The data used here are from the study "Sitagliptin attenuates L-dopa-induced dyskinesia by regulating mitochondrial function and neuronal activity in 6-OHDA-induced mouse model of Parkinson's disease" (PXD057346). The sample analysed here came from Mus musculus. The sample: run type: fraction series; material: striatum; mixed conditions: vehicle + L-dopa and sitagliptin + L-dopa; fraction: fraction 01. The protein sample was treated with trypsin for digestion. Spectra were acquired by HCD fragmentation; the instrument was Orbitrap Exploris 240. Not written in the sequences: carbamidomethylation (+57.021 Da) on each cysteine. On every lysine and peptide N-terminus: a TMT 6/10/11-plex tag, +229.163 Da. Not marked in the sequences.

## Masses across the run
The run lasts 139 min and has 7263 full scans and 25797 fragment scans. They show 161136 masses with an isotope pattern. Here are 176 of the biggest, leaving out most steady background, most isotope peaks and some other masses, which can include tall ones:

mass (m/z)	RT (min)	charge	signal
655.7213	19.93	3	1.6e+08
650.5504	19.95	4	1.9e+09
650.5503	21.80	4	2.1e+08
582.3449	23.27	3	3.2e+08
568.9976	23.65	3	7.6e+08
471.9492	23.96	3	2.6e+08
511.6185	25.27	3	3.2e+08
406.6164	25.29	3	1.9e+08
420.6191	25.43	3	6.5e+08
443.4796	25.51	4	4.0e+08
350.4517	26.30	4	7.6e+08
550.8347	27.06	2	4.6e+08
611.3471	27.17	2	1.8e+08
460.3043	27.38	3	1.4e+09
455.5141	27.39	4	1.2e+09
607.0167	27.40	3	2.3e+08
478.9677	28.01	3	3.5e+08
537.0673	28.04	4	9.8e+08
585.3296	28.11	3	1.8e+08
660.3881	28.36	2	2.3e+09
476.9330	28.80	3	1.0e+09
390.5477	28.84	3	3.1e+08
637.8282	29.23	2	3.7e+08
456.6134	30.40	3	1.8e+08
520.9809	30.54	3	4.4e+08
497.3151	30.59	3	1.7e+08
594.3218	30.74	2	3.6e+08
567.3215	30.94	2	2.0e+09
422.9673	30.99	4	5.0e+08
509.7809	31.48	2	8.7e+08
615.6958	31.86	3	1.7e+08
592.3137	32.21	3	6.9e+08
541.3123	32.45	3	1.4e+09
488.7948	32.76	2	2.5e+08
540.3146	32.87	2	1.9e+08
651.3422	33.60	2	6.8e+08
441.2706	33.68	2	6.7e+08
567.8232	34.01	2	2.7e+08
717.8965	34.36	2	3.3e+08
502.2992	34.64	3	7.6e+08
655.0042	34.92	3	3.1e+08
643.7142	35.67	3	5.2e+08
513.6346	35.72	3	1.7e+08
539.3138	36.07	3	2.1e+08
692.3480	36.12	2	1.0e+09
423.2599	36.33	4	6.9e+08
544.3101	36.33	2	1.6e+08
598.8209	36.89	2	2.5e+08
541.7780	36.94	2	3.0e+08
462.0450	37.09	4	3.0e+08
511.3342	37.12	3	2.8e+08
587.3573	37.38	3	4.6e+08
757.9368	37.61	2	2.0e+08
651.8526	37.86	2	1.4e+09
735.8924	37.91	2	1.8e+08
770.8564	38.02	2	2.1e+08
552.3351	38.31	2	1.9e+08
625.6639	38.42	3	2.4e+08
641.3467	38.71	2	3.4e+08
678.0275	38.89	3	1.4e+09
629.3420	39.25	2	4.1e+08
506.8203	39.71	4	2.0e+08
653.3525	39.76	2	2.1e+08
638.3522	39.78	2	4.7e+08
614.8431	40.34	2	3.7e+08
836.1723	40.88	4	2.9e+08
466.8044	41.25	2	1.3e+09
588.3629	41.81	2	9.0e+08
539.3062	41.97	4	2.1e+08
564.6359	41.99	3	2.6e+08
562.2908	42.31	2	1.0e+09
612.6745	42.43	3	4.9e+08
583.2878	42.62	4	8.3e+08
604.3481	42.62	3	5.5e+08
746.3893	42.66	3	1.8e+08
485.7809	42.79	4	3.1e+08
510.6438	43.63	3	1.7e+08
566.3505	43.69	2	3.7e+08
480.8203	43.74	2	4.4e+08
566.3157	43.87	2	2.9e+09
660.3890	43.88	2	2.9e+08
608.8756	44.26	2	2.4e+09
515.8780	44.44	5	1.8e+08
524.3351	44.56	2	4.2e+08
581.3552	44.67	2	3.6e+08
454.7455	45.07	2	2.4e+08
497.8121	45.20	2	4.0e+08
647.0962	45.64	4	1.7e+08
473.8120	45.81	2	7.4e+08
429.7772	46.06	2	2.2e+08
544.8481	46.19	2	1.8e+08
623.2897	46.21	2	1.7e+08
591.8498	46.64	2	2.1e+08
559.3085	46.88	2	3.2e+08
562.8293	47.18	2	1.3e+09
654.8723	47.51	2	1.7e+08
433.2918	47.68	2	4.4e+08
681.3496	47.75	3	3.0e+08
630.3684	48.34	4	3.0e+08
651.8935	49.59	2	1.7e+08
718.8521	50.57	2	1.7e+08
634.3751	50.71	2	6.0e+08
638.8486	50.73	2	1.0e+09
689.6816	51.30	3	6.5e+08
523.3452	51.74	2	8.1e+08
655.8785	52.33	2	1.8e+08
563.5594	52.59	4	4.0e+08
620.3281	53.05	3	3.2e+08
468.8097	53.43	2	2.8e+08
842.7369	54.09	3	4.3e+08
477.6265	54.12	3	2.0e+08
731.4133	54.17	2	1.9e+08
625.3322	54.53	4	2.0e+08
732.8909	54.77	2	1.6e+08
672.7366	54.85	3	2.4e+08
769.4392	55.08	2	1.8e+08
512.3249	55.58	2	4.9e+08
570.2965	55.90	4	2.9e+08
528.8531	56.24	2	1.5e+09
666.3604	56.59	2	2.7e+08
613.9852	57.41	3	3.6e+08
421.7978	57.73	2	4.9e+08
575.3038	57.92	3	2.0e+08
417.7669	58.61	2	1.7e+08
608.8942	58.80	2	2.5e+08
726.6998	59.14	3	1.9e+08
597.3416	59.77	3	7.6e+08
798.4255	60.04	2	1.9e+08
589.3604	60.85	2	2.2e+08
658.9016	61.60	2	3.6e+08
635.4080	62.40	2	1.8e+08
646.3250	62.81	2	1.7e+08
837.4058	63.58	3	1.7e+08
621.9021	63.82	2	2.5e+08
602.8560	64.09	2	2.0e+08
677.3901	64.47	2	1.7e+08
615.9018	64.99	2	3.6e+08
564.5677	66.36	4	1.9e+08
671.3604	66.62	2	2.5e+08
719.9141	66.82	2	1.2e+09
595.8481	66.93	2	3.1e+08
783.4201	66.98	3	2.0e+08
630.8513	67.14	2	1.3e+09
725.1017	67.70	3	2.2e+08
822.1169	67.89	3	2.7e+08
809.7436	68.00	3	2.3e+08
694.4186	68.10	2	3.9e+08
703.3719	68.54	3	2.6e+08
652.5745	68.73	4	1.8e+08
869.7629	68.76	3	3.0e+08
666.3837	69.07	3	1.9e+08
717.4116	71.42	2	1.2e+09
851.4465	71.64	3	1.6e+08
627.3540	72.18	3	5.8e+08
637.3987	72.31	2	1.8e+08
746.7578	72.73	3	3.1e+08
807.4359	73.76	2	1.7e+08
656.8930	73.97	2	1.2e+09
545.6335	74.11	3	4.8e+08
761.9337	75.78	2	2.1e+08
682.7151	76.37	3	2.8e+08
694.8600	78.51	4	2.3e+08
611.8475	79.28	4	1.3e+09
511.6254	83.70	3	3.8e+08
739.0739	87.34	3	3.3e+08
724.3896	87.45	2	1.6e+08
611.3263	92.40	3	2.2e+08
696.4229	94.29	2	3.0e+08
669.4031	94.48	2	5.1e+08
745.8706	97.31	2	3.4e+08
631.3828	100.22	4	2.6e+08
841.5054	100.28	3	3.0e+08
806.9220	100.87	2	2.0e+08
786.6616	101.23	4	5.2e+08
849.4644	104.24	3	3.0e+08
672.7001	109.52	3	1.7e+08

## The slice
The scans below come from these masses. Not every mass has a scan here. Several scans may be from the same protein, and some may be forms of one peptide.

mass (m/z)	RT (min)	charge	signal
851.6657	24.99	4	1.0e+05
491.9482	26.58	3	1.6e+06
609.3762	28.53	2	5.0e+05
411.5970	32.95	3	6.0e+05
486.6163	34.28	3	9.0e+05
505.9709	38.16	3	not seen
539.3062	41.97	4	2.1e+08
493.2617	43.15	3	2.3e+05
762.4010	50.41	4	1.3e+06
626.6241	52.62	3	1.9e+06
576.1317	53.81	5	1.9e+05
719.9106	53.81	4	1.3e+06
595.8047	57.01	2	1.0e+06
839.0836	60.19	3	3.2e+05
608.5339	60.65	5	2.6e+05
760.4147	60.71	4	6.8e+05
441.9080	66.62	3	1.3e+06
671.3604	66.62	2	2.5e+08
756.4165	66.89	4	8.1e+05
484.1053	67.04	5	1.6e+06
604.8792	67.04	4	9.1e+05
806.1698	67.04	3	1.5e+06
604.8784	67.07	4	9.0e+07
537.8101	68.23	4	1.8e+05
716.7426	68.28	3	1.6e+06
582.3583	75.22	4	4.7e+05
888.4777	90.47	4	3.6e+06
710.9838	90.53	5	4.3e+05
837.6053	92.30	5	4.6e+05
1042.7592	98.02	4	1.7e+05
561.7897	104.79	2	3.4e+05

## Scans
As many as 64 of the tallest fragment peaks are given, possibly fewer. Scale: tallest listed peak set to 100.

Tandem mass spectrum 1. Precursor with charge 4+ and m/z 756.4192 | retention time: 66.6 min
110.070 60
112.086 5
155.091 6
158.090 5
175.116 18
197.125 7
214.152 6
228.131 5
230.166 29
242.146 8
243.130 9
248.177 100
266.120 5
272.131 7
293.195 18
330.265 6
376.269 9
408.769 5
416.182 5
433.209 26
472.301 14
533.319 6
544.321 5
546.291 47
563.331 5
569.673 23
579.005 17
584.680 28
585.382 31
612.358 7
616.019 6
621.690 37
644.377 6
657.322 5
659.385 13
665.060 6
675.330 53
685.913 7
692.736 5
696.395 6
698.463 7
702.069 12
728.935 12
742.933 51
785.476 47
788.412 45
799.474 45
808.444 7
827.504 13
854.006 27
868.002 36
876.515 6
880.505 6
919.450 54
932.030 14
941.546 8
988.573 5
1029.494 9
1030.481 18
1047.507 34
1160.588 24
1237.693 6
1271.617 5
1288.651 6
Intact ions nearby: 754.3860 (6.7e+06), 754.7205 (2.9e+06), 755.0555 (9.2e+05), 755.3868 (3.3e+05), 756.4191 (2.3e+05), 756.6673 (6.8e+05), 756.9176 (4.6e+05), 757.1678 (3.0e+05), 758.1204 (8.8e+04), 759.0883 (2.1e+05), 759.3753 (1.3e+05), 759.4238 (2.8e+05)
Marked peaks: y1 = 175.116, y4 = 433.209, y5 = 546.291, y6 = 675.330, y7 = 788.412, y8 = 919.450, y9 = 1047.507, y10 = 1160.588, y11 = 1288.651, b8 2+ = 685.913, b9 2+ = 742.933, b10 2+ = 799.474, b11 2+ = 868.002, b11 3+ = 579.005, b12 2+ = 932.030, b12 3+ = 621.690, b13 2+ = 988.573, b13 3+ = 659.385, b14 3+ = 702.069, y1-NH3 = 158.090, y2-NH3 = 272.131, y4-NH3 = 416.182, y6-H2O = 657.322, y9-H2O = 1029.494, y9-NH3 = 1030.481, y11-NH3 = 1271.617, internal QL-CO = 214.152, internal NI = 228.131, internal QL = 242.146, internal IE = 243.130, internal HQ = 266.120, internal NK = 472.301, internal NKI = 585.382, imm H = 110.070, imm R-NH3 = 112.086, intact tag = 230.166
Ranked matches:
1. INKIENISNLHQLQMLELGSNR (prob. 99%)
From: Protein phosphatase 1 regulatory subunit 7 (Ppp1r7, Q3UM45)

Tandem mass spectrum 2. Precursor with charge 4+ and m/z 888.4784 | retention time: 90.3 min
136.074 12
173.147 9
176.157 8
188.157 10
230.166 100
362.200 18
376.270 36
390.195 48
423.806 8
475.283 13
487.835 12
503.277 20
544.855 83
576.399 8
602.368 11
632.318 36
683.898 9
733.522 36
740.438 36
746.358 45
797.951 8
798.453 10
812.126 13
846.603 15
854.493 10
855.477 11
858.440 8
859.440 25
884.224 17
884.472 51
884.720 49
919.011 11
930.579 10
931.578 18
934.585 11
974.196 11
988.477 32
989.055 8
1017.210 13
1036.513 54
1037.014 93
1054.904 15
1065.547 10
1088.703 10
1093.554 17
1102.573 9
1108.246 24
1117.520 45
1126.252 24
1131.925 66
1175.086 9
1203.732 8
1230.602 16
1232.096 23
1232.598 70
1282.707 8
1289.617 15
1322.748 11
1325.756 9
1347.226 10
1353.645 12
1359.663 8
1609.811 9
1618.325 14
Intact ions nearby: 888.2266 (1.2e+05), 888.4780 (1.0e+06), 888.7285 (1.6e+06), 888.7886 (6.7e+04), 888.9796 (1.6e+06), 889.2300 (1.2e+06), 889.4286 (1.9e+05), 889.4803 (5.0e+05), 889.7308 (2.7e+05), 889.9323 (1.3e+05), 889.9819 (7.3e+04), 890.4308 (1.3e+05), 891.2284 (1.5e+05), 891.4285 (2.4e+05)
Marked peaks: y1 = 376.270, y2 = 733.522, y3 = 846.603, y3 2+ = 423.806, y4 2+ = 487.835, y5 = 1088.703, y5 2+ = 544.855, y6 = 1203.732, y6 2+ = 602.368, y7 2+ = 683.898, y8 2+ = 740.438, y9 2+ = 797.951, y10 2+ = 854.493, y11 2+ = 919.011, y16 3+ = 812.126, b1 = 390.195, b2 = 503.277, b3 = 632.318, b4 = 746.358, b5 = 859.440, b6 = 988.477, b7 = 1117.520, b8 = 1230.602, b15 2+ = 1036.513, b18 2+ = 1232.096, a1 = 362.200, a2 = 475.283, precursor-NH3 4+ = 884.224, imm Y = 136.074, intact tag = 230.166, y9 2+ isotope = 798.453, precursor-NH3 4+ isotope = 884.472, precursor-NH3 4+ 2nd isotope = 884.720, b15 2+ isotope = 1037.014
Ranked matches:
1. CIENLEELQSLRELDLYDNQIKK (prob. 99%)
From: Protein phosphatase 1 regulatory subunit 7 (Ppp1r7, Q3UM45)

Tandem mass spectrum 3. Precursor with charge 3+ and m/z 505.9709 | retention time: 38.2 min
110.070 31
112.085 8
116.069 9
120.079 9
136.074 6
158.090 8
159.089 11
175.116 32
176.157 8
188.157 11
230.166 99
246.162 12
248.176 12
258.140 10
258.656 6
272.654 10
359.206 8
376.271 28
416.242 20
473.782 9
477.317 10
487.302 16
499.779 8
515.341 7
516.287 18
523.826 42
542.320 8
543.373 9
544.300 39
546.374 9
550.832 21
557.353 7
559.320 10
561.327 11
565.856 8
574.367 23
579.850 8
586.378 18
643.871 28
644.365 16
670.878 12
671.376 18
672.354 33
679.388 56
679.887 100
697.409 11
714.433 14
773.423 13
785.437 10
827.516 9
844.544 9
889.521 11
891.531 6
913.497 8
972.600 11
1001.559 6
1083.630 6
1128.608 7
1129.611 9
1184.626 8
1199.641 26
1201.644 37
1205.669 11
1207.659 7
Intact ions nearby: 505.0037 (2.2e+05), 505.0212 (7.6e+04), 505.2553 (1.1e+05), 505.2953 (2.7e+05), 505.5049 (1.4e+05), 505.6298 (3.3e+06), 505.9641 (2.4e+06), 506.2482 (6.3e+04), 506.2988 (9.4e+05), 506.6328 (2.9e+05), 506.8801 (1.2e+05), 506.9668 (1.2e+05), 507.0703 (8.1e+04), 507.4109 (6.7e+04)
Marked peaks: y1 = 175.116, y5 = 844.544, y6 = 972.600, y7 2+ = 550.832, b1 = 416.242, b2 = 544.300, b3 = 672.354, b4 = 785.437, b5 = 913.497, y1-NH3 = 158.090, y2-NH3 = 515.341, y3-NH3 = 586.378, y4-NH3 = 714.433, y5-NH3 = 827.516, y7-NH3 = 1083.630, y7-NH3 2+ = 542.320, a3 = 644.365, internal QAK = 557.353, imm R-NH3 = 112.085, imm W = 159.089, intact tag = 230.166
Ranked matches:
1. WQQLQAKR (prob. 99%)
From: Pre-mRNA-processing-splicing factor 8 (Prpf8, Q99PV0)

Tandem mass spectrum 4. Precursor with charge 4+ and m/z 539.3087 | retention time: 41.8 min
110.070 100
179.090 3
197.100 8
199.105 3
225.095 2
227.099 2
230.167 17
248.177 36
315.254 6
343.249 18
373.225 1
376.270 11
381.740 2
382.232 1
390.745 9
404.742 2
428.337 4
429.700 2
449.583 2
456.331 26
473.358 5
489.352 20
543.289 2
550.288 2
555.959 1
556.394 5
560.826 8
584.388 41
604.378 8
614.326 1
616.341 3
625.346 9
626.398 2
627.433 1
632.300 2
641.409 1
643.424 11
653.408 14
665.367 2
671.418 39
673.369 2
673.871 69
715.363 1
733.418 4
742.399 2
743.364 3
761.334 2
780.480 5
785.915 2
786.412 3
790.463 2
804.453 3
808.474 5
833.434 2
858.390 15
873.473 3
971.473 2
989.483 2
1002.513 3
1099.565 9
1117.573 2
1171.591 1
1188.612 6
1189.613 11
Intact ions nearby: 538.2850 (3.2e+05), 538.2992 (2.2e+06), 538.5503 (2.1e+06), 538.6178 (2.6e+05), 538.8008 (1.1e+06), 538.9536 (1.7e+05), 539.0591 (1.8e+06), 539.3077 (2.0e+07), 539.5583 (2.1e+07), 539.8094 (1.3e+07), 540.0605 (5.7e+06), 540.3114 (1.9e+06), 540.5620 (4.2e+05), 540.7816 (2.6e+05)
Marked peaks: nothing assigned
Ranked matches: not identified

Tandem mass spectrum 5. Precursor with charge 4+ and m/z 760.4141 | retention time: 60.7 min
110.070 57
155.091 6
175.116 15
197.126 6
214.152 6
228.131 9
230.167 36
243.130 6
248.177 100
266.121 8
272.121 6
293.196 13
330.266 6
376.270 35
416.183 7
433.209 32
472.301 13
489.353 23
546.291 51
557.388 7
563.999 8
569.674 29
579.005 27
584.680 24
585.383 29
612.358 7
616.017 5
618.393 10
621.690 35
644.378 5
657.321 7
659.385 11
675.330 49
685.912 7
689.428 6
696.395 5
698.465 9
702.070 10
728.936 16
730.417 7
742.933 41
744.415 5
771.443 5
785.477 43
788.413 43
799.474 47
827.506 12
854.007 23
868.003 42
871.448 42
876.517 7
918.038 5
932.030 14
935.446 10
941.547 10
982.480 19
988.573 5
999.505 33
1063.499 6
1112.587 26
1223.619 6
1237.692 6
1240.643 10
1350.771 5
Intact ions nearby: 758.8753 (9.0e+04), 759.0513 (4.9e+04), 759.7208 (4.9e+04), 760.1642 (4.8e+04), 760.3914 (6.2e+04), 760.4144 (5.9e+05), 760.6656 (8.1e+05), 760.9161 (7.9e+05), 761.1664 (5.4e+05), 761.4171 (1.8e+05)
Relative to scan 1, the neutral mass is about 15.98 Da heavier. Shared peaks include that scan's b13 2+, b13 3+, b14 3+, y1, y4, y5, y6 and y7. Moved by the same mass: scan 1's y8 to 935.446, y9 to 1063.499.
Marked peaks: y1 = 175.116, y4 = 433.209, y5 = 546.291, y6 = 675.330, y7 = 788.413, y8 = 935.446, y9 = 1063.499, b8 2+ = 685.912, b9 2+ = 742.933, b10 2+ = 799.474, b11 2+ = 868.003, b11 3+ = 579.005, b12 2+ = 932.030, b12 3+ = 621.690, b13 2+ = 988.573, b13 3+ = 659.385, b14 3+ = 702.070, y4-NH3 = 416.183, y6-H2O = 657.321, y8-CH4SO = 871.448, y9-CH4SO = 999.505, y10-CH4SO = 1112.587, y11-CH4SO = 1240.643, precursor-CH4SO 4+ = 744.415, internal NI = 228.131, internal IE = 243.130, internal HQ = 266.121, internal NK = 472.301, internal NKI = 585.383, imm H = 110.070, intact tag = 230.167
Ranked matches:
1. INKIENISNLHQLQM(+15.99)LELGSNR (prob. 99%)
From: Protein phosphatase 1 regulatory subunit 7 (Ppp1r7, Q3UM45)

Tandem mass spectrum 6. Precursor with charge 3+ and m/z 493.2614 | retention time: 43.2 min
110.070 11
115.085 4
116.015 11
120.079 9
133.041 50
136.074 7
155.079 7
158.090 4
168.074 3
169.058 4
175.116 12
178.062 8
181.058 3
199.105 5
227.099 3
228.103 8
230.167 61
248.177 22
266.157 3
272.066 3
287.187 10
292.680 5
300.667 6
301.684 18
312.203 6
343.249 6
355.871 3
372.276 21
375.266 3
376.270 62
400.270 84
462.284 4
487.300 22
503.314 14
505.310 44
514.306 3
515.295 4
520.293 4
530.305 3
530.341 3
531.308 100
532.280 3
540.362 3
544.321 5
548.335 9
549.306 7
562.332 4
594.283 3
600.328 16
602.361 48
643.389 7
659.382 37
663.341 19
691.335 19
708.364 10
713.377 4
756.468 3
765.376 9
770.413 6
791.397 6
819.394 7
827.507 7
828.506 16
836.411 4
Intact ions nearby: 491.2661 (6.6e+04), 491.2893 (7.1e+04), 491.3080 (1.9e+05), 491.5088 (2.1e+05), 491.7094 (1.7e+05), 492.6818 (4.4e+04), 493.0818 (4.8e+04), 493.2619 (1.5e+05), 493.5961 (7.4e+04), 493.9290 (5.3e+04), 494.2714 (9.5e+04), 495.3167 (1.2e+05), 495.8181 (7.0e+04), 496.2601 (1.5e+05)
Marked peaks: y1 = 376.270, y2 = 505.310, y3 = 602.361, y3 2+ = 301.684, y4 = 659.382, b1 = 287.187, b2 = 400.270, b3 = 531.308, b4 = 691.335, b5 = 819.394, y2-H2O = 487.300, y3-H2O 2+ = 292.680, y5-NH3 = 770.413, a2 = 372.276, a3 = 503.314, a4 = 663.341, a5 = 791.397, internal GP = 155.079, internal PE-CO = 199.105, internal PE = 227.099, imm C(cam) = 133.041, intact tag = 230.167
Ranked matches:
1. GLMCQGPEK (prob. 99%)
From: Leucine-rich repeat transmembrane protein FLRT1 (Flrt1, Q6RKD8)

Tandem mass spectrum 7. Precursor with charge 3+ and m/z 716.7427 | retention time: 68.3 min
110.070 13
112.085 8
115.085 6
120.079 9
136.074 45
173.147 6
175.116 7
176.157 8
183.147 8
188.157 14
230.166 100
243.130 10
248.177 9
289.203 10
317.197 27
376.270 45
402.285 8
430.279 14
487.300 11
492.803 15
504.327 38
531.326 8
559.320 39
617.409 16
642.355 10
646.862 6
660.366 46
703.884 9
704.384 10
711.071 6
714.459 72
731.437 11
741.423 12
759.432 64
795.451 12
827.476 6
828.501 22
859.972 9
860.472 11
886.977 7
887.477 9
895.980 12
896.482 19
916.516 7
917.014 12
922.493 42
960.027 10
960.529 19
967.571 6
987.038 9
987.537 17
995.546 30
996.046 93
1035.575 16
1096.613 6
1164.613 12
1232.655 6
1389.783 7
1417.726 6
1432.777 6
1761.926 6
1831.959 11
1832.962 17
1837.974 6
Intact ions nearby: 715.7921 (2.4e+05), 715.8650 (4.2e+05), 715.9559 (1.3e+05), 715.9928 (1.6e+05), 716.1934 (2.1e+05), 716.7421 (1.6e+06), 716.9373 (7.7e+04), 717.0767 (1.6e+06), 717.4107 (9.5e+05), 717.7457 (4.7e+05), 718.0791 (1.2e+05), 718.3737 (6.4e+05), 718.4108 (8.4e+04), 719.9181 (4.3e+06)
Marked peaks: y1 = 376.270, y2 = 504.327, y3 = 617.409, y4 = 714.459, y5 = 828.501, y6 2+ = 492.803, y9 = 1389.783, y11 2+ = 795.451, y12 2+ = 859.972, y13 2+ = 916.516, b1 = 317.197, b2 = 430.279, b3 = 559.320, b4 = 660.366, b5 = 759.432, b6 = 922.493, b7 = 1035.575, b8 = 1164.613, b13 2+ = 886.977, y2-NH3 = 487.300, y6-NH3 = 967.571, y7-NH3 = 1096.613, b4-H2O = 642.355, b5-H2O = 741.423, b10-NH3 = 1417.726, a1 = 289.203, a2 = 402.285, a3 = 531.326, a5 = 731.437, precursor-NH3 3+ = 711.071, internal LE = 243.130, imm R-NH3 = 112.085, imm Y = 136.074, intact tag = 230.166, y12 2+ isotope = 860.472, b13 2+ isotope = 887.477, y13 2+ isotope = 917.014
Ranked matches:
1. SLETVYLERNPLQK (prob. 99%)
From: Protein phosphatase 1 regulatory subunit 7 (Ppp1r7, Q3UM45)

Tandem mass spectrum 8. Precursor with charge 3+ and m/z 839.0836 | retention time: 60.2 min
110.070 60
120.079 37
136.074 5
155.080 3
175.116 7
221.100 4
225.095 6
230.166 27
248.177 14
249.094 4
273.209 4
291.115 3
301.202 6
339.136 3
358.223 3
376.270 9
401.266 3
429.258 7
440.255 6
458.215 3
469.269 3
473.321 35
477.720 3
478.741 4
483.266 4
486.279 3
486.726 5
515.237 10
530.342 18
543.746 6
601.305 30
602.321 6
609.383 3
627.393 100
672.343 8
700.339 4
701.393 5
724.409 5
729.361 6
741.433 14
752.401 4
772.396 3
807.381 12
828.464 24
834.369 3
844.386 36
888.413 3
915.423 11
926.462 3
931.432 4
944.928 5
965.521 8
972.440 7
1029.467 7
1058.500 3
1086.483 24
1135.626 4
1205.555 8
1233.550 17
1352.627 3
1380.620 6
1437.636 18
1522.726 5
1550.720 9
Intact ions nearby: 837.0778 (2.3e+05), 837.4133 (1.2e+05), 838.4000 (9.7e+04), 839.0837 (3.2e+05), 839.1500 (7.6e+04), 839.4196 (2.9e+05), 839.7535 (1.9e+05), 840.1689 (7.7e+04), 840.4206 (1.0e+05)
Marked peaks: y1 = 376.270, y2 = 473.321, y3 = 530.342, y4 = 627.393, y5 = 741.433, y6 = 828.464, y7 = 965.521, y7 2+ = 483.266, y9 = 1135.626, y13 2+ = 772.396, b1 = 301.202, b2 = 358.223, b3 = 429.258, b4 = 486.279, b5 = 601.305, b6 = 672.343, b7 = 729.361, b8 = 844.386, b9 = 915.423, b10 = 972.440, b11 = 1029.467, b12 = 1086.483, b13 = 1233.550, b14 = 1380.620, b15 = 1437.636, b16 = 1550.720, b19 2+ = 944.928, y4-H2O = 609.383, y5-NH3 = 724.409, a1 = 273.209, a3 = 401.266, a13 = 1205.555, a14 = 1352.627, a16 = 1522.726, internal PG = 155.080, internal HS = 225.095, internal HSN = 339.136, imm H = 110.070, imm F = 120.079, intact tag = 230.166
Ranked matches:
1. AGAGDAGDAGGGFFGLHSNPGPK (prob. 99%)
From: Tetraspanin-4 (Tspan4, A0A668KLD1)

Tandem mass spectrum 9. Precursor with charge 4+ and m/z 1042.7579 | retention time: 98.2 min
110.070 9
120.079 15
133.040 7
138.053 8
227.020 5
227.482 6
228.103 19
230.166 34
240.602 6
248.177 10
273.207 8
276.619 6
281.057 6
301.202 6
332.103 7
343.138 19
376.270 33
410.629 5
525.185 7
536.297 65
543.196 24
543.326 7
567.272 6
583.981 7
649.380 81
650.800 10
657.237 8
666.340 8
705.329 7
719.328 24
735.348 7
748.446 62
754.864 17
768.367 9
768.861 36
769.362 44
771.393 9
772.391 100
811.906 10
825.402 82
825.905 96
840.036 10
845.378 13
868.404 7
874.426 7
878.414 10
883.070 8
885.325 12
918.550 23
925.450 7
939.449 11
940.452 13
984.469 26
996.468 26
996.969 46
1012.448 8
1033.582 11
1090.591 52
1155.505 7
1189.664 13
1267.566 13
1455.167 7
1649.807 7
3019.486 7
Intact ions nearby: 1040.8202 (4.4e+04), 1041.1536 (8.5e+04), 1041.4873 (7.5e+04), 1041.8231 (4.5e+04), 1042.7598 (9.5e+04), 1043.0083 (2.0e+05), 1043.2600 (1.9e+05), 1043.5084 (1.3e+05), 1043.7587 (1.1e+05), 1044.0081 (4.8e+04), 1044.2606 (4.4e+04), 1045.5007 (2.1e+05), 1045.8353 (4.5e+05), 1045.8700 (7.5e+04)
Marked peaks: y1 = 376.270, y2 = 536.297, y3 = 649.380, y4 = 748.446, y6 = 918.550, y7 = 1033.582, y8 = 1090.591, y9 = 1189.664, b1 = 301.202, b3 = 543.326, b5 = 772.391, b7 = 984.469, b9 2+ = 650.800, b10 2+ = 719.328, b11 2+ = 768.861, b12 = 1649.807, b12 2+ = 825.402, b14 2+ = 939.449, b15 2+ = 996.468, b20 2+ = 1267.566, b20 3+ = 845.378, b21 3+ = 883.070, a1 = 273.207, internal TDD = 332.103, internal PMN = 343.138, internal PNTDD = 543.196, imm H = 110.070, imm F = 120.079, imm C(cam) = 133.040, intact tag = 230.166, b11 2+ isotope = 769.362, b12 2+ isotope = 825.905, b15 2+ isotope = 996.969
Ranked matches:
1. ALENDPDCRHVIPMNPNTDDLFNAVGDGIVLCK (prob. 99%)
From: Plastin-2 (Lcp1, Q61233)

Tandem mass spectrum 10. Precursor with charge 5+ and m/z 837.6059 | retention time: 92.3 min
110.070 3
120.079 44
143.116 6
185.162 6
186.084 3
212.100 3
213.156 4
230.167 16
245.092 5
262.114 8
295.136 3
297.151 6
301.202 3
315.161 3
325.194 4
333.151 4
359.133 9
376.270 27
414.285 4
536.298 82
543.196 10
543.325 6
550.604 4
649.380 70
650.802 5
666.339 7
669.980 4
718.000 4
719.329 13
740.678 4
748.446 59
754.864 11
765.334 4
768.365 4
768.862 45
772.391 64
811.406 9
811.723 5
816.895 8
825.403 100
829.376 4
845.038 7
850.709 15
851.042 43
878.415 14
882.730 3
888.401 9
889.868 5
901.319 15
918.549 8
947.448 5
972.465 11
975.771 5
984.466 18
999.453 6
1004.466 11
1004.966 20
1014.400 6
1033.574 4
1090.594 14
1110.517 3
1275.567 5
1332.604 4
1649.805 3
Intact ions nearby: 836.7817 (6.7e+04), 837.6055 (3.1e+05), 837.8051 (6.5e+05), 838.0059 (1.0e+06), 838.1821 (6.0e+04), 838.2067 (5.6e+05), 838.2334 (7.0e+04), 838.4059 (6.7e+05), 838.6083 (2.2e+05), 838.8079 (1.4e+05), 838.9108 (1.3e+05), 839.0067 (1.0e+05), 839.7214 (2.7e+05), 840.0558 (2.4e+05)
Relative to scan 9, the neutral mass is about 15.99 Da heavier. Recurring here: that scan's b12 2+, y1, y2, y3, y4, y6, y7 and y8. Shifted by that mass, divided by the ion's charge: scan 9's b14 2+ to 947.448, b15 2+ to 1004.466, b20 2+ to 1275.567, b20 3+ to 850.709, b21 3+ to 888.401.
Marked peaks: y1 = 376.270, y2 = 536.298, y3 = 649.380, y3 2+ = 325.194, y4 = 748.446, y6 = 918.549, y7 = 1033.574, y8 = 1090.594, b1 = 301.202, b2 = 414.285, b3 = 543.325, b5 = 772.391, b7 = 984.466, b9 2+ = 650.802, b10 2+ = 719.329, b11 2+ = 768.862, b12 = 1649.805, b12 2+ = 825.403, b12 3+ = 550.604, b14 2+ = 947.448, b15 2+ = 1004.466, b15 3+ = 669.980, b20 2+ = 1275.567, b20 3+ = 850.709, b21 3+ = 888.401, b12-NH3 2+ = 816.895, internal VI-CO = 185.162, internal NA = 186.084, internal NP = 212.100, internal VI = 213.156, internal PM(+15.99) = 245.092, internal FN = 262.114, internal FNA = 333.151, internal PM(+15.99)N = 359.133, internal PNTDD = 543.196, internal PDCRHV = 765.334, imm H = 110.070, imm F = 120.079, intact tag = 230.167, b20 3+ isotope = 851.042, b15 2+ isotope = 1004.966
Ranked matches:
1. ALENDPDCRHVIPM(+15.99)NPNTDDLFNAVGDGIVLCK (prob. 99%)
From: Plastin-2 (Lcp1, Q61233)

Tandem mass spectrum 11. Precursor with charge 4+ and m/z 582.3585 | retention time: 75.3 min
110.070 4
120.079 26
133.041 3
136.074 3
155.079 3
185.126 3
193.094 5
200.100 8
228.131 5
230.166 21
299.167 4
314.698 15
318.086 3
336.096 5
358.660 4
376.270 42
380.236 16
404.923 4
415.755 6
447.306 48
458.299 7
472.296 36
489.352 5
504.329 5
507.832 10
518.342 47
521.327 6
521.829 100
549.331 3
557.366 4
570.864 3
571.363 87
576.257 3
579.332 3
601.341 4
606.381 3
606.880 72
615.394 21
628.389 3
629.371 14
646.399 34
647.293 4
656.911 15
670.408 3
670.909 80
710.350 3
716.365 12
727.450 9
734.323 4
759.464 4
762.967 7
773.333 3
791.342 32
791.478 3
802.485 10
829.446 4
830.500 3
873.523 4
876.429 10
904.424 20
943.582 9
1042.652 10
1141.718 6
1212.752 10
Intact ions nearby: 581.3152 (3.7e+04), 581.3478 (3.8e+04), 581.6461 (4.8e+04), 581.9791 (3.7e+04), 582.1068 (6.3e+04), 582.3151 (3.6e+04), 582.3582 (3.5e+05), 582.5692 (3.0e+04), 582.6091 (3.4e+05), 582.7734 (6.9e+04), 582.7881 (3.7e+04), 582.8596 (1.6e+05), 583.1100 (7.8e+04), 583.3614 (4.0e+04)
Marked peaks: y1 = 376.270, y2 = 447.306, y3 = 518.342, y4 = 646.399, y6 = 802.485, y7 = 873.523, b3 = 759.464, b3 2+ = 380.236, b4 = 830.500, b4 2+ = 415.755, b5 = 943.582, b5 2+ = 472.296, b6 = 1042.652, b6 2+ = 521.829, b7 = 1141.718, b7 2+ = 571.363, b8 = 1212.752, b8 2+ = 606.880, b9 2+ = 670.909, b10 2+ = 727.450, b11 2+ = 762.967, b12 2+ = 791.478, y4-H2O = 628.389, y4-NH3 = 629.371, internal AL = 185.126, internal AQ = 200.100, internal VQ = 228.131, internal VAQ = 299.167, intact tag = 230.166
Ranked matches:
1. KGDALVVAQLAGVQAAK (prob. 99%)
From: Molybdenum cofactor biosynthesis protein 1 (Mocs1, Q5RKZ7)

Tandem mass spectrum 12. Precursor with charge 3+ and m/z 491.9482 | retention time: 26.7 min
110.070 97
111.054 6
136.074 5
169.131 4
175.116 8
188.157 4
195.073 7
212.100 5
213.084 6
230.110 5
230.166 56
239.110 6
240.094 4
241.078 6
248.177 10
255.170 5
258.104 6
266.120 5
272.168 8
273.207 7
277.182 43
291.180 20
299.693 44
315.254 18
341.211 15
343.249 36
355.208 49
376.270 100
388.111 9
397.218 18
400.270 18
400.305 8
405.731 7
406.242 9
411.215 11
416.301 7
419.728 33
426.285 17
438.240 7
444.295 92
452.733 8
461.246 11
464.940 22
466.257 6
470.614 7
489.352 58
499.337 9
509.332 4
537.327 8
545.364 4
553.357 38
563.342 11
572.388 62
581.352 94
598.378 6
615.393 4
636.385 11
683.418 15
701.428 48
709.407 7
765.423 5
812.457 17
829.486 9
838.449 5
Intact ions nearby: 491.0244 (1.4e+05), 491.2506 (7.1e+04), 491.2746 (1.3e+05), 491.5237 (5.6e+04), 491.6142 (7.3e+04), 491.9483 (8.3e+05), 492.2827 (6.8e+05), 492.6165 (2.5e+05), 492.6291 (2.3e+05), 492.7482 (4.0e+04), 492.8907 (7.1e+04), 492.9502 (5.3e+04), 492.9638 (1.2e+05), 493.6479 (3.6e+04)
Marked peaks: y1 = 376.270, y2 = 489.352, y3 = 636.385, y4 = 765.423, b1 = 343.249, b2 = 444.295, b3 = 581.352, b3 2+ = 291.180, b4 = 709.407, b4 2+ = 355.208, b5 = 838.449, b5 2+ = 419.728, y3-CH4SO = 572.388, y4-CH4SO = 701.428, y5-CH4SO = 829.486, y5-H2O 2+ = 438.240, b2-H2O = 426.285, b3-H2O = 563.342, b5-NH3 2+ = 411.215, a1 = 315.254, a2 = 416.301, a3 = 553.357, precursor-CH4SO 3+ = 470.614, internal QE-CO = 230.110, internal TH = 239.110, internal QE-H2O = 240.094, internal QE = 258.104, internal HQ = 266.120, imm H = 110.070, intact tag = 230.166
Ranked matches:
1. ITHQEM(+15.99)IK (prob. 99%)
From: Methylthioribulose-1-phosphate dehydratase (Apip, Q9WVQ5)

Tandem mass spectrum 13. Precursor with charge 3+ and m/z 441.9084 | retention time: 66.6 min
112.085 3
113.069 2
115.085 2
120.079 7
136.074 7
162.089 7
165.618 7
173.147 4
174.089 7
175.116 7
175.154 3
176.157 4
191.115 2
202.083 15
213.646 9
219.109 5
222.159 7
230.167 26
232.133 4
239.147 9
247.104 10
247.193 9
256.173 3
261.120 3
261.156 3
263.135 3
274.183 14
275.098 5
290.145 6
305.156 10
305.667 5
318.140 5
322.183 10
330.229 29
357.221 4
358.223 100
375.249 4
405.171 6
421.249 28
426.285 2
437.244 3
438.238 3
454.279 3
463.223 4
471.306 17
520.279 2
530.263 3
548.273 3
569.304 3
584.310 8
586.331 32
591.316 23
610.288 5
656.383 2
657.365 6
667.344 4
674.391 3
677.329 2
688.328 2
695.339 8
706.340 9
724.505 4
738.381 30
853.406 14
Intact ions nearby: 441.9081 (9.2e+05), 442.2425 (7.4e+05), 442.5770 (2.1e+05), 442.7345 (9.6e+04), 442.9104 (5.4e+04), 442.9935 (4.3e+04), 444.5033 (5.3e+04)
Marked peaks: y2 = 322.183, y3 = 421.249, y4 = 584.310, y5 = 667.344, y6 = 738.381, y7 = 853.406, b1 = 358.223, b2 = 471.306, b3 = 586.331, b4 = 657.365, y2-NH3 = 305.156, b2-NH3 = 454.279, b3-NH3 = 569.304, a1 = 330.229, internal T(-18.01)Y-CO = 219.109, internal T(-18.01)Y = 247.104, internal VR = 256.173, internal YV = 263.135, internal AT(-18.01)Y = 318.140, imm R-NH3 = 112.085, imm F = 120.079, imm Y = 136.074, intact tag = 230.167
Ranked matches:
1. QIDAT(-18.01)YVRF (prob. 90%)
From: Protein phosphatase 1 regulatory subunit 7 (Ppp1r7, Q3UM45)

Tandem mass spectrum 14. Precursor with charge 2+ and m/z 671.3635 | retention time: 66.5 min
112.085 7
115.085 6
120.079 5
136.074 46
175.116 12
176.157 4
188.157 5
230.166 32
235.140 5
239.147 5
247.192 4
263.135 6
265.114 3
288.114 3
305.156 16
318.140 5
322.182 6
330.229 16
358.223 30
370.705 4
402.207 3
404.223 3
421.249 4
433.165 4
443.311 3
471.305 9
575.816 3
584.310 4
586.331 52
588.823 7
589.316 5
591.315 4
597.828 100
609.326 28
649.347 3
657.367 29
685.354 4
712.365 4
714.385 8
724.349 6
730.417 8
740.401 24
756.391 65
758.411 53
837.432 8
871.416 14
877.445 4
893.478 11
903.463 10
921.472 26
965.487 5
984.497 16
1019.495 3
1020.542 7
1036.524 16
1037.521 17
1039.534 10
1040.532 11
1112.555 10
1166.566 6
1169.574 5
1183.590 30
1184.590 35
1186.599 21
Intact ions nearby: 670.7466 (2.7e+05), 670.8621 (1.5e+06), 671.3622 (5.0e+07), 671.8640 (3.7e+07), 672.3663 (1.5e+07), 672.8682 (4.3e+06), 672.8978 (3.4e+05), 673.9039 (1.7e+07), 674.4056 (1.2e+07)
Relative to scan 13, the neutral mass is about 18.01 Da heavier. The peaks in common include scan 13's b1, b2, b3, b4, y2, y3 and y4. Shifted by that mass: that scan's y5 to 685.354, y6 to 756.391, y7 to 871.416.
Marked peaks: y2 = 322.182, y3 = 421.249, y4 = 584.310, y5 = 685.354, y6 = 756.391, y7 = 871.416, y8 = 984.497, b1 = 358.223, b2 = 471.305, b3 = 586.331, b4 = 657.367, b5 = 758.411, b6 = 921.472, b7 = 1020.542, b8 2+ = 588.823, y2-NH3 = 305.156, y3-NH3 = 404.223, b5-H2O = 740.401, b6-H2O = 903.463, a1 = 330.229, a2 = 443.311, a5 = 730.417, a6 = 893.478, internal YV-CO = 235.140, internal YV = 263.135, internal TY = 265.114, internal DAT = 288.114, imm R-NH3 = 112.085, imm F = 120.079, imm Y = 136.074, intact tag = 230.166
Ranked matches:
1. QIDATYVRF (prob. 99%)
From: Protein phosphatase 1 regulatory subunit 7 (Ppp1r7, Q3UM45)

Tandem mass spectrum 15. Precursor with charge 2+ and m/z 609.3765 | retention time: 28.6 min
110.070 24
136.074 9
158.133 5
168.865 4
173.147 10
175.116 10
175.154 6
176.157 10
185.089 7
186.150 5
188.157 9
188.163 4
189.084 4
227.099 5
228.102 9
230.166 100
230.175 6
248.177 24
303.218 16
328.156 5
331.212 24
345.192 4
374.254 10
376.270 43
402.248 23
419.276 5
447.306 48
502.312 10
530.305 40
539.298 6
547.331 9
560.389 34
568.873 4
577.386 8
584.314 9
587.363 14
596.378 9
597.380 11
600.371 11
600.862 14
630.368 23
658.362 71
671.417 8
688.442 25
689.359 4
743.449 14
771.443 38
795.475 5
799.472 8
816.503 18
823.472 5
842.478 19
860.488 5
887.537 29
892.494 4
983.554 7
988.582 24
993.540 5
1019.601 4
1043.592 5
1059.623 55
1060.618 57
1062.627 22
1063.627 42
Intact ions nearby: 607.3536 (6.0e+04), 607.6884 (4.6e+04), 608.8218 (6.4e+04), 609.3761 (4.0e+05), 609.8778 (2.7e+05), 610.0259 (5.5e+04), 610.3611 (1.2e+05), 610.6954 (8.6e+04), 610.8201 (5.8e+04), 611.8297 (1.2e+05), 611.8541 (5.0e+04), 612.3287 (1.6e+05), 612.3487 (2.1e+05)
Marked peaks: y1 = 376.270, y2 = 447.306, y3 = 560.389, y4 = 688.442, y5 = 816.503, y6 = 887.537, b1 = 331.212, b2 = 402.248, b3 = 530.305, b4 = 658.362, b5 = 771.443, b6 = 842.478, y4-NH3 = 671.417, y5-NH3 = 799.472, a1 = 303.218, a2 = 374.254, a3 = 502.312, a4 = 630.368, a5 = 743.449, precursor-H2O 2+ = 600.371, precursor-NH3 2+ = 600.862, internal AQQ = 328.156, intact tag = 230.166
Ranked matches:
1. TAQQIAK (prob. 99%)
From: RNA-binding protein 10 (Rbm10, Q99KG3) (or a close relative)

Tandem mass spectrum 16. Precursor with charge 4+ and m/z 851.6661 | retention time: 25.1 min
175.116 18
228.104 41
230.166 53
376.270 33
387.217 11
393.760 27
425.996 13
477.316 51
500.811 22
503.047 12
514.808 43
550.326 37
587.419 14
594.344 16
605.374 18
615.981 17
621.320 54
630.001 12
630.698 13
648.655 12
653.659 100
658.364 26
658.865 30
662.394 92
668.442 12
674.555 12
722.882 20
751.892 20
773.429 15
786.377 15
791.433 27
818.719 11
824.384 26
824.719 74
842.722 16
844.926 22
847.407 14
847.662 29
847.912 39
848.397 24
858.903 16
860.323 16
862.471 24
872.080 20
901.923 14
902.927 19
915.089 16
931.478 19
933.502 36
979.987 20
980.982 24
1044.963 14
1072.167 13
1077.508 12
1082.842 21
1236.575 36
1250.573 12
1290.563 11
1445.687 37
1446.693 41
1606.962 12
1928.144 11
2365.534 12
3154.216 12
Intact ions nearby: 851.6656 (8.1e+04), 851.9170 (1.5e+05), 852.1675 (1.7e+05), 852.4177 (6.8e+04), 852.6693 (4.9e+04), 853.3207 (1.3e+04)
Marked peaks: y1 = 376.270, y2 = 477.316, y3 = 605.374, y4 = 662.394, y5 = 791.433, y6 = 862.471, y7 = 933.502, y13 = 1445.687, y15 2+ = 858.903, y19 2+ = 1044.963, b1 = 587.419, b3 2+ = 393.760, b6 2+ = 514.808, b7 2+ = 550.326, b9 2+ = 658.364, b10 2+ = 722.882, b15 2+ = 979.987, b15 3+ = 653.659, b21 3+ = 824.384, y5-H2O = 773.429, y5-H2O 2+ = 387.217, precursor-NH3 4+ = 847.407, intact tag = 230.166, b9 2+ isotope = 658.865, b21 3+ isotope = 824.719, precursor-NH3 4+ isotope = 847.662, precursor-NH3 4+ 2nd isotope = 847.912, y13 isotope = 1446.693
Ranked matches:
1. KAQGGQASEEGADRN(+0.98)GGPGEDAAEGQTK (prob. 90%)
From: Cell growth-regulating nucleolar protein (Lyar, Q08288)

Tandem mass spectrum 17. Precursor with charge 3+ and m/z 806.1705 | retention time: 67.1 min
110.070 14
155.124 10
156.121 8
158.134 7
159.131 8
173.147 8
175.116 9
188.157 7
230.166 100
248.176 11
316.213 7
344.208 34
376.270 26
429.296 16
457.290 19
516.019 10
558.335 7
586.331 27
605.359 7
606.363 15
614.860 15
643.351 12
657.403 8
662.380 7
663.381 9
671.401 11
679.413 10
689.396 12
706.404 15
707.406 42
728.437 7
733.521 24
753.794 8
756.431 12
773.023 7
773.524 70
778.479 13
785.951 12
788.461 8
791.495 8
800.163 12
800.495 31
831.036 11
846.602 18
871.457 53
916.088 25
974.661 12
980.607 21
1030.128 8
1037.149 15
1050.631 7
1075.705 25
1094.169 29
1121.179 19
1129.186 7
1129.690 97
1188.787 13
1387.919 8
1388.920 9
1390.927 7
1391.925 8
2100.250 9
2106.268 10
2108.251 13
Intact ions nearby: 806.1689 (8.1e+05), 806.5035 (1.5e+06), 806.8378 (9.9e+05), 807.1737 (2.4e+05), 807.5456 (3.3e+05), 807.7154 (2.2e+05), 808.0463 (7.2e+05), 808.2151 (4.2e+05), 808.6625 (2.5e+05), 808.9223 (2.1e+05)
Marked peaks: y1 = 376.270, y2 = 733.521, y3 = 846.602, y4 = 974.661, y5 = 1075.705, y6 = 1188.787, y7 2+ = 773.524, y8 2+ = 831.036, y10 2+ = 916.088, y11 2+ = 980.607, y12 2+ = 1037.149, b1 = 344.208, b2 = 457.290, b3 = 586.331, b4 = 643.351, b5 = 756.431, b6 = 871.457, b7 2+ = 614.860, b8 2+ = 671.401, b10 2+ = 785.951, a1 = 316.213, a2 = 429.296, a3 = 558.335, a5 = 728.437, precursor-H2O 3+ = 800.163, precursor-NH3 3+ = 800.495, intact tag = 230.166
Ranked matches:
1. NIEGIDKLTQLKK (prob. 99%)
From: Protein phosphatase 1 regulatory subunit 7 (Ppp1r7, Q3UM45)

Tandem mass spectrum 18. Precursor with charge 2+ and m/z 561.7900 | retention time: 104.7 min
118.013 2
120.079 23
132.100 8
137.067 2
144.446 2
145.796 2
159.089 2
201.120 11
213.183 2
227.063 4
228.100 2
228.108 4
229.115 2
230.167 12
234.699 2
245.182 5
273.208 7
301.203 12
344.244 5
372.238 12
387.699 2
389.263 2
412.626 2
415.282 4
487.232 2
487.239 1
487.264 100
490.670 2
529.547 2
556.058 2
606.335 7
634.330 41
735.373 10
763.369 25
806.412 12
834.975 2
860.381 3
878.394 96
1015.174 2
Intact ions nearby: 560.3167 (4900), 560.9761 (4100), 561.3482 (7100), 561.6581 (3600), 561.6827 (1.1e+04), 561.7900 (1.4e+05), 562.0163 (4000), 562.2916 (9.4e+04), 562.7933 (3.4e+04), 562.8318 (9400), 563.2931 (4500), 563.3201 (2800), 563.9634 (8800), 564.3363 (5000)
Marked peaks: y1 = 132.100, y2 = 245.182, b1 = 301.203, b2 = 372.238, b3 = 487.264, b4 = 634.330, b5 = 763.369, b6 = 878.394, b6-H2O = 860.381, a1 = 273.208, a2 = 344.244, a4 = 606.335, a5 = 735.373, internal DL-CO = 201.120, internal DL = 229.115, imm F = 120.079, intact tag = 230.167
Ranked matches:
1. AADFEDLL (prob. 99%)
From: Auxilin (Dnajc6, Q80TZ3)

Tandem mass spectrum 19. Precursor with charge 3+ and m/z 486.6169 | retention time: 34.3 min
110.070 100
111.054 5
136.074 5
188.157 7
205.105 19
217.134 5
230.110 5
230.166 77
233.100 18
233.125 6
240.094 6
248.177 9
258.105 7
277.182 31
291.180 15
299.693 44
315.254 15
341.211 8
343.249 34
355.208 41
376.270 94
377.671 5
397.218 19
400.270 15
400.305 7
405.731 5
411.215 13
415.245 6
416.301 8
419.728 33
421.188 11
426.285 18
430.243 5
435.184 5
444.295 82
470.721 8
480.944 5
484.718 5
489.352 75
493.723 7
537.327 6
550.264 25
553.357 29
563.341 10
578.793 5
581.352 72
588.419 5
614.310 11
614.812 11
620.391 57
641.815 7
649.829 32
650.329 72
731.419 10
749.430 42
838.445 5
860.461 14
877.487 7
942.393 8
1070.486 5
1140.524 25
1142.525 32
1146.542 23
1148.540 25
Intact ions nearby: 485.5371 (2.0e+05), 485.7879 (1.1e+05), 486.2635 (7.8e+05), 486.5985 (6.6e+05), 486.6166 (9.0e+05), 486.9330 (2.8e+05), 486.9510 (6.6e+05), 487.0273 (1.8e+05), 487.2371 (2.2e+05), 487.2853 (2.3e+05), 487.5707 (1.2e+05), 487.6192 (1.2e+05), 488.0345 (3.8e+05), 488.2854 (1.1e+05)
Compared with scan 12, this peptide measures about 15.99 Da lighter. The peaks in common include scan 12's b2, b3, b3 2+, b4 2+, b5, b5 2+, y1 and y2. Shifted by that mass: that scan's y3 to 620.391, y4 to 749.430.
Marked peaks: y1 = 376.270, y2 = 489.352, y3 = 620.391, y4 = 749.430, y5 = 877.487, b1 = 343.249, b2 = 444.295, b3 = 581.352, b3 2+ = 291.180, b4 2+ = 355.208, b5 = 838.445, b5 2+ = 419.728, y4-H2O = 731.419, y5-NH3 = 860.461, y5-H2O 2+ = 430.243, b2-H2O = 426.285, b3-H2O = 563.341, b5-NH3 2+ = 411.215, a1 = 315.254, a2 = 416.301, a3 = 553.357, precursor-NH3 3+ = 480.944, internal QE-CO = 230.110, internal QE-H2O = 240.094, internal QE = 258.105, imm H = 110.070, intact tag = 230.166
Ranked matches:
1. ITHQEMIK (prob. 99%)
From: Methylthioribulose-1-phosphate dehydratase (Apip, Q9WVQ5)

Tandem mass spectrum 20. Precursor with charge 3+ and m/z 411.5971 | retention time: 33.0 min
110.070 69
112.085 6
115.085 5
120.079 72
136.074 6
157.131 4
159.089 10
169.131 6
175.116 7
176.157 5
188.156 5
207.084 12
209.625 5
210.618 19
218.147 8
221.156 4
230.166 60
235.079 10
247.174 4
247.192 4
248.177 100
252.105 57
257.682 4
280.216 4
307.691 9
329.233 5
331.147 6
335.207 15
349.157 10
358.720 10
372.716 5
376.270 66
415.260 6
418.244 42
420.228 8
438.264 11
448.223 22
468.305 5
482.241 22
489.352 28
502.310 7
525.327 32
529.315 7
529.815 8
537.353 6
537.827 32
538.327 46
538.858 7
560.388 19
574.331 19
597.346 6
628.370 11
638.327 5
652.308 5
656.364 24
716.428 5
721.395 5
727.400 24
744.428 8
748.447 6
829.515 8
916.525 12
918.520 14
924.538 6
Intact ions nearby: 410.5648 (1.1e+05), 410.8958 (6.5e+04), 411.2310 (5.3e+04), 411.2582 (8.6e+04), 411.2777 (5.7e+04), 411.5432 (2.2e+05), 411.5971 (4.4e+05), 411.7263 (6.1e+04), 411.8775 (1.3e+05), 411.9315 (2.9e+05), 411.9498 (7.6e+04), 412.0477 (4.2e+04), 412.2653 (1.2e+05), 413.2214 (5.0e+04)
Marked peaks: y1 = 376.270, y2 = 489.352, y3 = 560.388, y5 = 748.447, b1 = 329.233, b5 = 744.428, b5 2+ = 372.716, b2-NH3 = 468.305, b3-NH3 = 525.327, b4-NH3 = 656.364, b5-NH3 = 727.400, a5 = 716.428, imm R-NH3 = 112.085, intact tag = 230.166
Ranked matches:
1. VRGMAIK (prob. 85%)
From: Leucine-rich repeat transmembrane protein FLRT1 (Flrt1, Q6RKD8) (or a close relative)

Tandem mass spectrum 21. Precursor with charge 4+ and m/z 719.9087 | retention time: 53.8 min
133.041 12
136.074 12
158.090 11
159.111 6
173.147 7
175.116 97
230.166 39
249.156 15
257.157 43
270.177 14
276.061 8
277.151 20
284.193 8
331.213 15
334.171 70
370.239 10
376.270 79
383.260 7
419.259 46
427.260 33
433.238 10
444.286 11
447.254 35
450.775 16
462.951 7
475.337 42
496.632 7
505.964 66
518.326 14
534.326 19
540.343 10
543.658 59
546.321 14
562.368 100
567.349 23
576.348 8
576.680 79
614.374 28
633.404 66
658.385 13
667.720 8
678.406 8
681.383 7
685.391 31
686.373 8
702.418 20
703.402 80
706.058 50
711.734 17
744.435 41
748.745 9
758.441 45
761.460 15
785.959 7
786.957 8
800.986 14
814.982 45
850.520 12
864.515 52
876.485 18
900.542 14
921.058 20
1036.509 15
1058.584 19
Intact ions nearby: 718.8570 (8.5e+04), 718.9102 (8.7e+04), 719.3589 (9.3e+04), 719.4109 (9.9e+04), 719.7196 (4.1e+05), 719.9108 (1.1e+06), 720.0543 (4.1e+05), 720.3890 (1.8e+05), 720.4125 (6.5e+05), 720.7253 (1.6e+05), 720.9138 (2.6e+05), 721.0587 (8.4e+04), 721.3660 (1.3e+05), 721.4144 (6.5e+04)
Marked peaks: y1 = 376.270, y2 = 475.337, y3 = 562.368, y4 = 633.404, y5 = 761.460, y6 = 876.485, y7 = 1036.509, y10 2+ = 681.383, b1 = 331.213, b4 = 900.542, b4 2+ = 450.775, b6 3+ = 462.951, b7 2+ = 758.441, b7 3+ = 505.964, b8 2+ = 814.982, b8 3+ = 543.658, b9 2+ = 864.515, b9 3+ = 576.680, b10 2+ = 921.058, b10 3+ = 614.374, b11 3+ = 667.720, b12 2+ = 1058.584, b12 3+ = 706.058, b13 3+ = 748.745, y5-NH3 = 744.435, internal CD = 276.061, imm C(cam) = 133.041, intact tag = 230.166
Ranked matches:
1. TPKDKEEIVICDQASVK (prob. 99%)
From: Ubiquilin-4 (Ubqln4, Q99NB8)

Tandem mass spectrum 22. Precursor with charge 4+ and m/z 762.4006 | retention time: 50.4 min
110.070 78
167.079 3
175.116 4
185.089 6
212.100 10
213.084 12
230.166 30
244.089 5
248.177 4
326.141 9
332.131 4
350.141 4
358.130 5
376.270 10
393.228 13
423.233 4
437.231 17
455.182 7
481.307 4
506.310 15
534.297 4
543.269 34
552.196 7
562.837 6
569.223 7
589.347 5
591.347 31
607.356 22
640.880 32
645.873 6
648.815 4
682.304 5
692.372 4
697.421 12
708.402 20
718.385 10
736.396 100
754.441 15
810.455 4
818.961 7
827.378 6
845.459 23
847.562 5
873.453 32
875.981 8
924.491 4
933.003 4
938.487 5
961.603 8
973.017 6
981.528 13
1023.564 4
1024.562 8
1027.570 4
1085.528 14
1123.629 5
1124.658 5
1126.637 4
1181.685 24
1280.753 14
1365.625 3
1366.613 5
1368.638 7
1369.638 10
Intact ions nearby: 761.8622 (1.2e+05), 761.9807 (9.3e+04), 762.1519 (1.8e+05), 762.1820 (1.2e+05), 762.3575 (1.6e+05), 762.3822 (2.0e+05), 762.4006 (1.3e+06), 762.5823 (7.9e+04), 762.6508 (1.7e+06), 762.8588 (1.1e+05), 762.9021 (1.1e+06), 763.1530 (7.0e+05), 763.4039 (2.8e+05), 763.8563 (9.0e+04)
Marked peaks: y1 = 376.270, y3 = 847.562, y4 = 961.603, y4 2+ = 481.307, y5 = 1124.658, y5 2+ = 562.837, y6 = 1181.685, y6 2+ = 591.347, y7 = 1280.753, y7 2+ = 640.880, y8 2+ = 697.421, y9 2+ = 754.441, y10 2+ = 818.961, y11 2+ = 875.981, y12 2+ = 933.003, y13 2+ = 981.528, b1 = 393.228, b2 = 506.310, b3 = 607.356, b4 = 736.396, b5 = 873.453, b5 2+ = 437.231, b7 = 1085.528, b7 2+ = 543.269, b9 2+ = 648.815, b12 2+ = 827.378, y10-NH3 2+ = 810.455, y12-NH3 2+ = 924.491, y13-NH3 2+ = 973.017, b3-H2O = 589.347, b4-H2O = 718.385, a4 = 708.402, a5 = 845.459, internal PD-CO = 185.089, internal PN = 212.100, internal PD = 213.084, internal NE = 244.089, internal PNN = 326.141, internal HPD = 350.141, internal NNE = 358.130, internal PNNE = 455.182, internal PNNEN = 569.223, internal PNNENI = 682.304, imm H = 110.070, intact tag = 230.166
Ranked matches:
1. YLTEHPDPNNENIVGYNNKK (prob. 99%)
From: Pre-mRNA-processing-splicing factor 8 (Prpf8, Q99PV0)

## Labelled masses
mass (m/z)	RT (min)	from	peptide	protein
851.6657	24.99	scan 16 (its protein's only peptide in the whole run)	KAQGGQASEEGADRN(+0.98)GGPGEDAAEGQTK	Lyar (rests on one peptide)
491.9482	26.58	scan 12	ITHQEM(+15.99)IK	Apip
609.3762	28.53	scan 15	TAQQIAK	Rbm10 (or a close relative)
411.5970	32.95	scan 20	VRGMAIK	Flrt1 (or a close relative)
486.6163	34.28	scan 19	ITHQEMIK	Apip
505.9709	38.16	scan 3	WQQLQAKR	Prpf8
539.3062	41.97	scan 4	unassigned	-
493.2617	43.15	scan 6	GLMCQGPEK	Flrt1
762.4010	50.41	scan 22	YLTEHPDPNNENIVGYNNKK	Prpf8
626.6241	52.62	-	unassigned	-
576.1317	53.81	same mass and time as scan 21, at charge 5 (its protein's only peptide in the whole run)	TPKDKEEIVICDQASVK	Ubqln4 (rests on one peptide)
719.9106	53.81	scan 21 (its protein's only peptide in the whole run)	TPKDKEEIVICDQASVK	Ubqln4 (rests on one peptide)
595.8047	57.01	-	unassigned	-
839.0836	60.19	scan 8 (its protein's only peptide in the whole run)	AGAGDAGDAGGGFFGLHSNPGPK	Tspan4 (rests on one peptide)
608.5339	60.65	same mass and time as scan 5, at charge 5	INKIENISNLHQLQM(+15.99)LELGSNR	Ppp1r7
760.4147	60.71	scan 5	INKIENISNLHQLQM(+15.99)LELGSNR	Ppp1r7
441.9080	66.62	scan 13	QIDAT(-18.01)YVRF	Ppp1r7
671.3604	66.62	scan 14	QIDATYVRF	Ppp1r7
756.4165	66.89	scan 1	INKIENISNLHQLQMLELGSNR	Ppp1r7
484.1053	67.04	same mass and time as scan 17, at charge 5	NIEGIDKLTQLKK	Ppp1r7
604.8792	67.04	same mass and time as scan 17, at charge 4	NIEGIDKLTQLKK	Ppp1r7
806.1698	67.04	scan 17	NIEGIDKLTQLKK	Ppp1r7
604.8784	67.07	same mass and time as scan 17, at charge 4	NIEGIDKLTQLKK	Ppp1r7
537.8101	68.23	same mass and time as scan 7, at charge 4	SLETVYLERNPLQK	Ppp1r7
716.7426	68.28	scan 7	SLETVYLERNPLQK	Ppp1r7
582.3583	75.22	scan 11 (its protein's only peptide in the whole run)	KGDALVVAQLAGVQAAK	Mocs1 (rests on one peptide)
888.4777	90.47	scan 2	CIENLEELQSLRELDLYDNQIKK	Ppp1r7
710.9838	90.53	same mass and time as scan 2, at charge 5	CIENLEELQSLRELDLYDNQIKK	Ppp1r7
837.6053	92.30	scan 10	ALENDPDCRHVIPM(+15.99)NPNTDDLFNAVGDGIVLCK	Lcp1
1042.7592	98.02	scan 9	ALENDPDCRHVIPMNPNTDDLFNAVGDGIVLCK	Lcp1
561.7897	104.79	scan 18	AADFEDLL	Dnajc6

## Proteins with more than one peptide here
- Scans 1, 2, 5, 7, 13, 14 and 17: 5 peptides of Protein phosphatase 1 regulatory subunit 7 (Ppp1r7, Q3UM45). These scans cover residues 113-135, 157-169, 177-198, 323-336 and 353-361 of its 361 residues.
- Scans 3 and 22: 2 peptides of Pre-mRNA-processing-splicing factor 8 (Prpf8, Q99PV0). These scans cover residues 37-44 and 1113-1132 of its 2335 residues.
- Scans 6 and 20: 2 peptides of Leucine-rich repeat transmembrane protein FLRT1 (Flrt1, Q6RKD8). These scans cover residues 354-369 of its 674 residues. 1 of the peptides could also come from a close relative.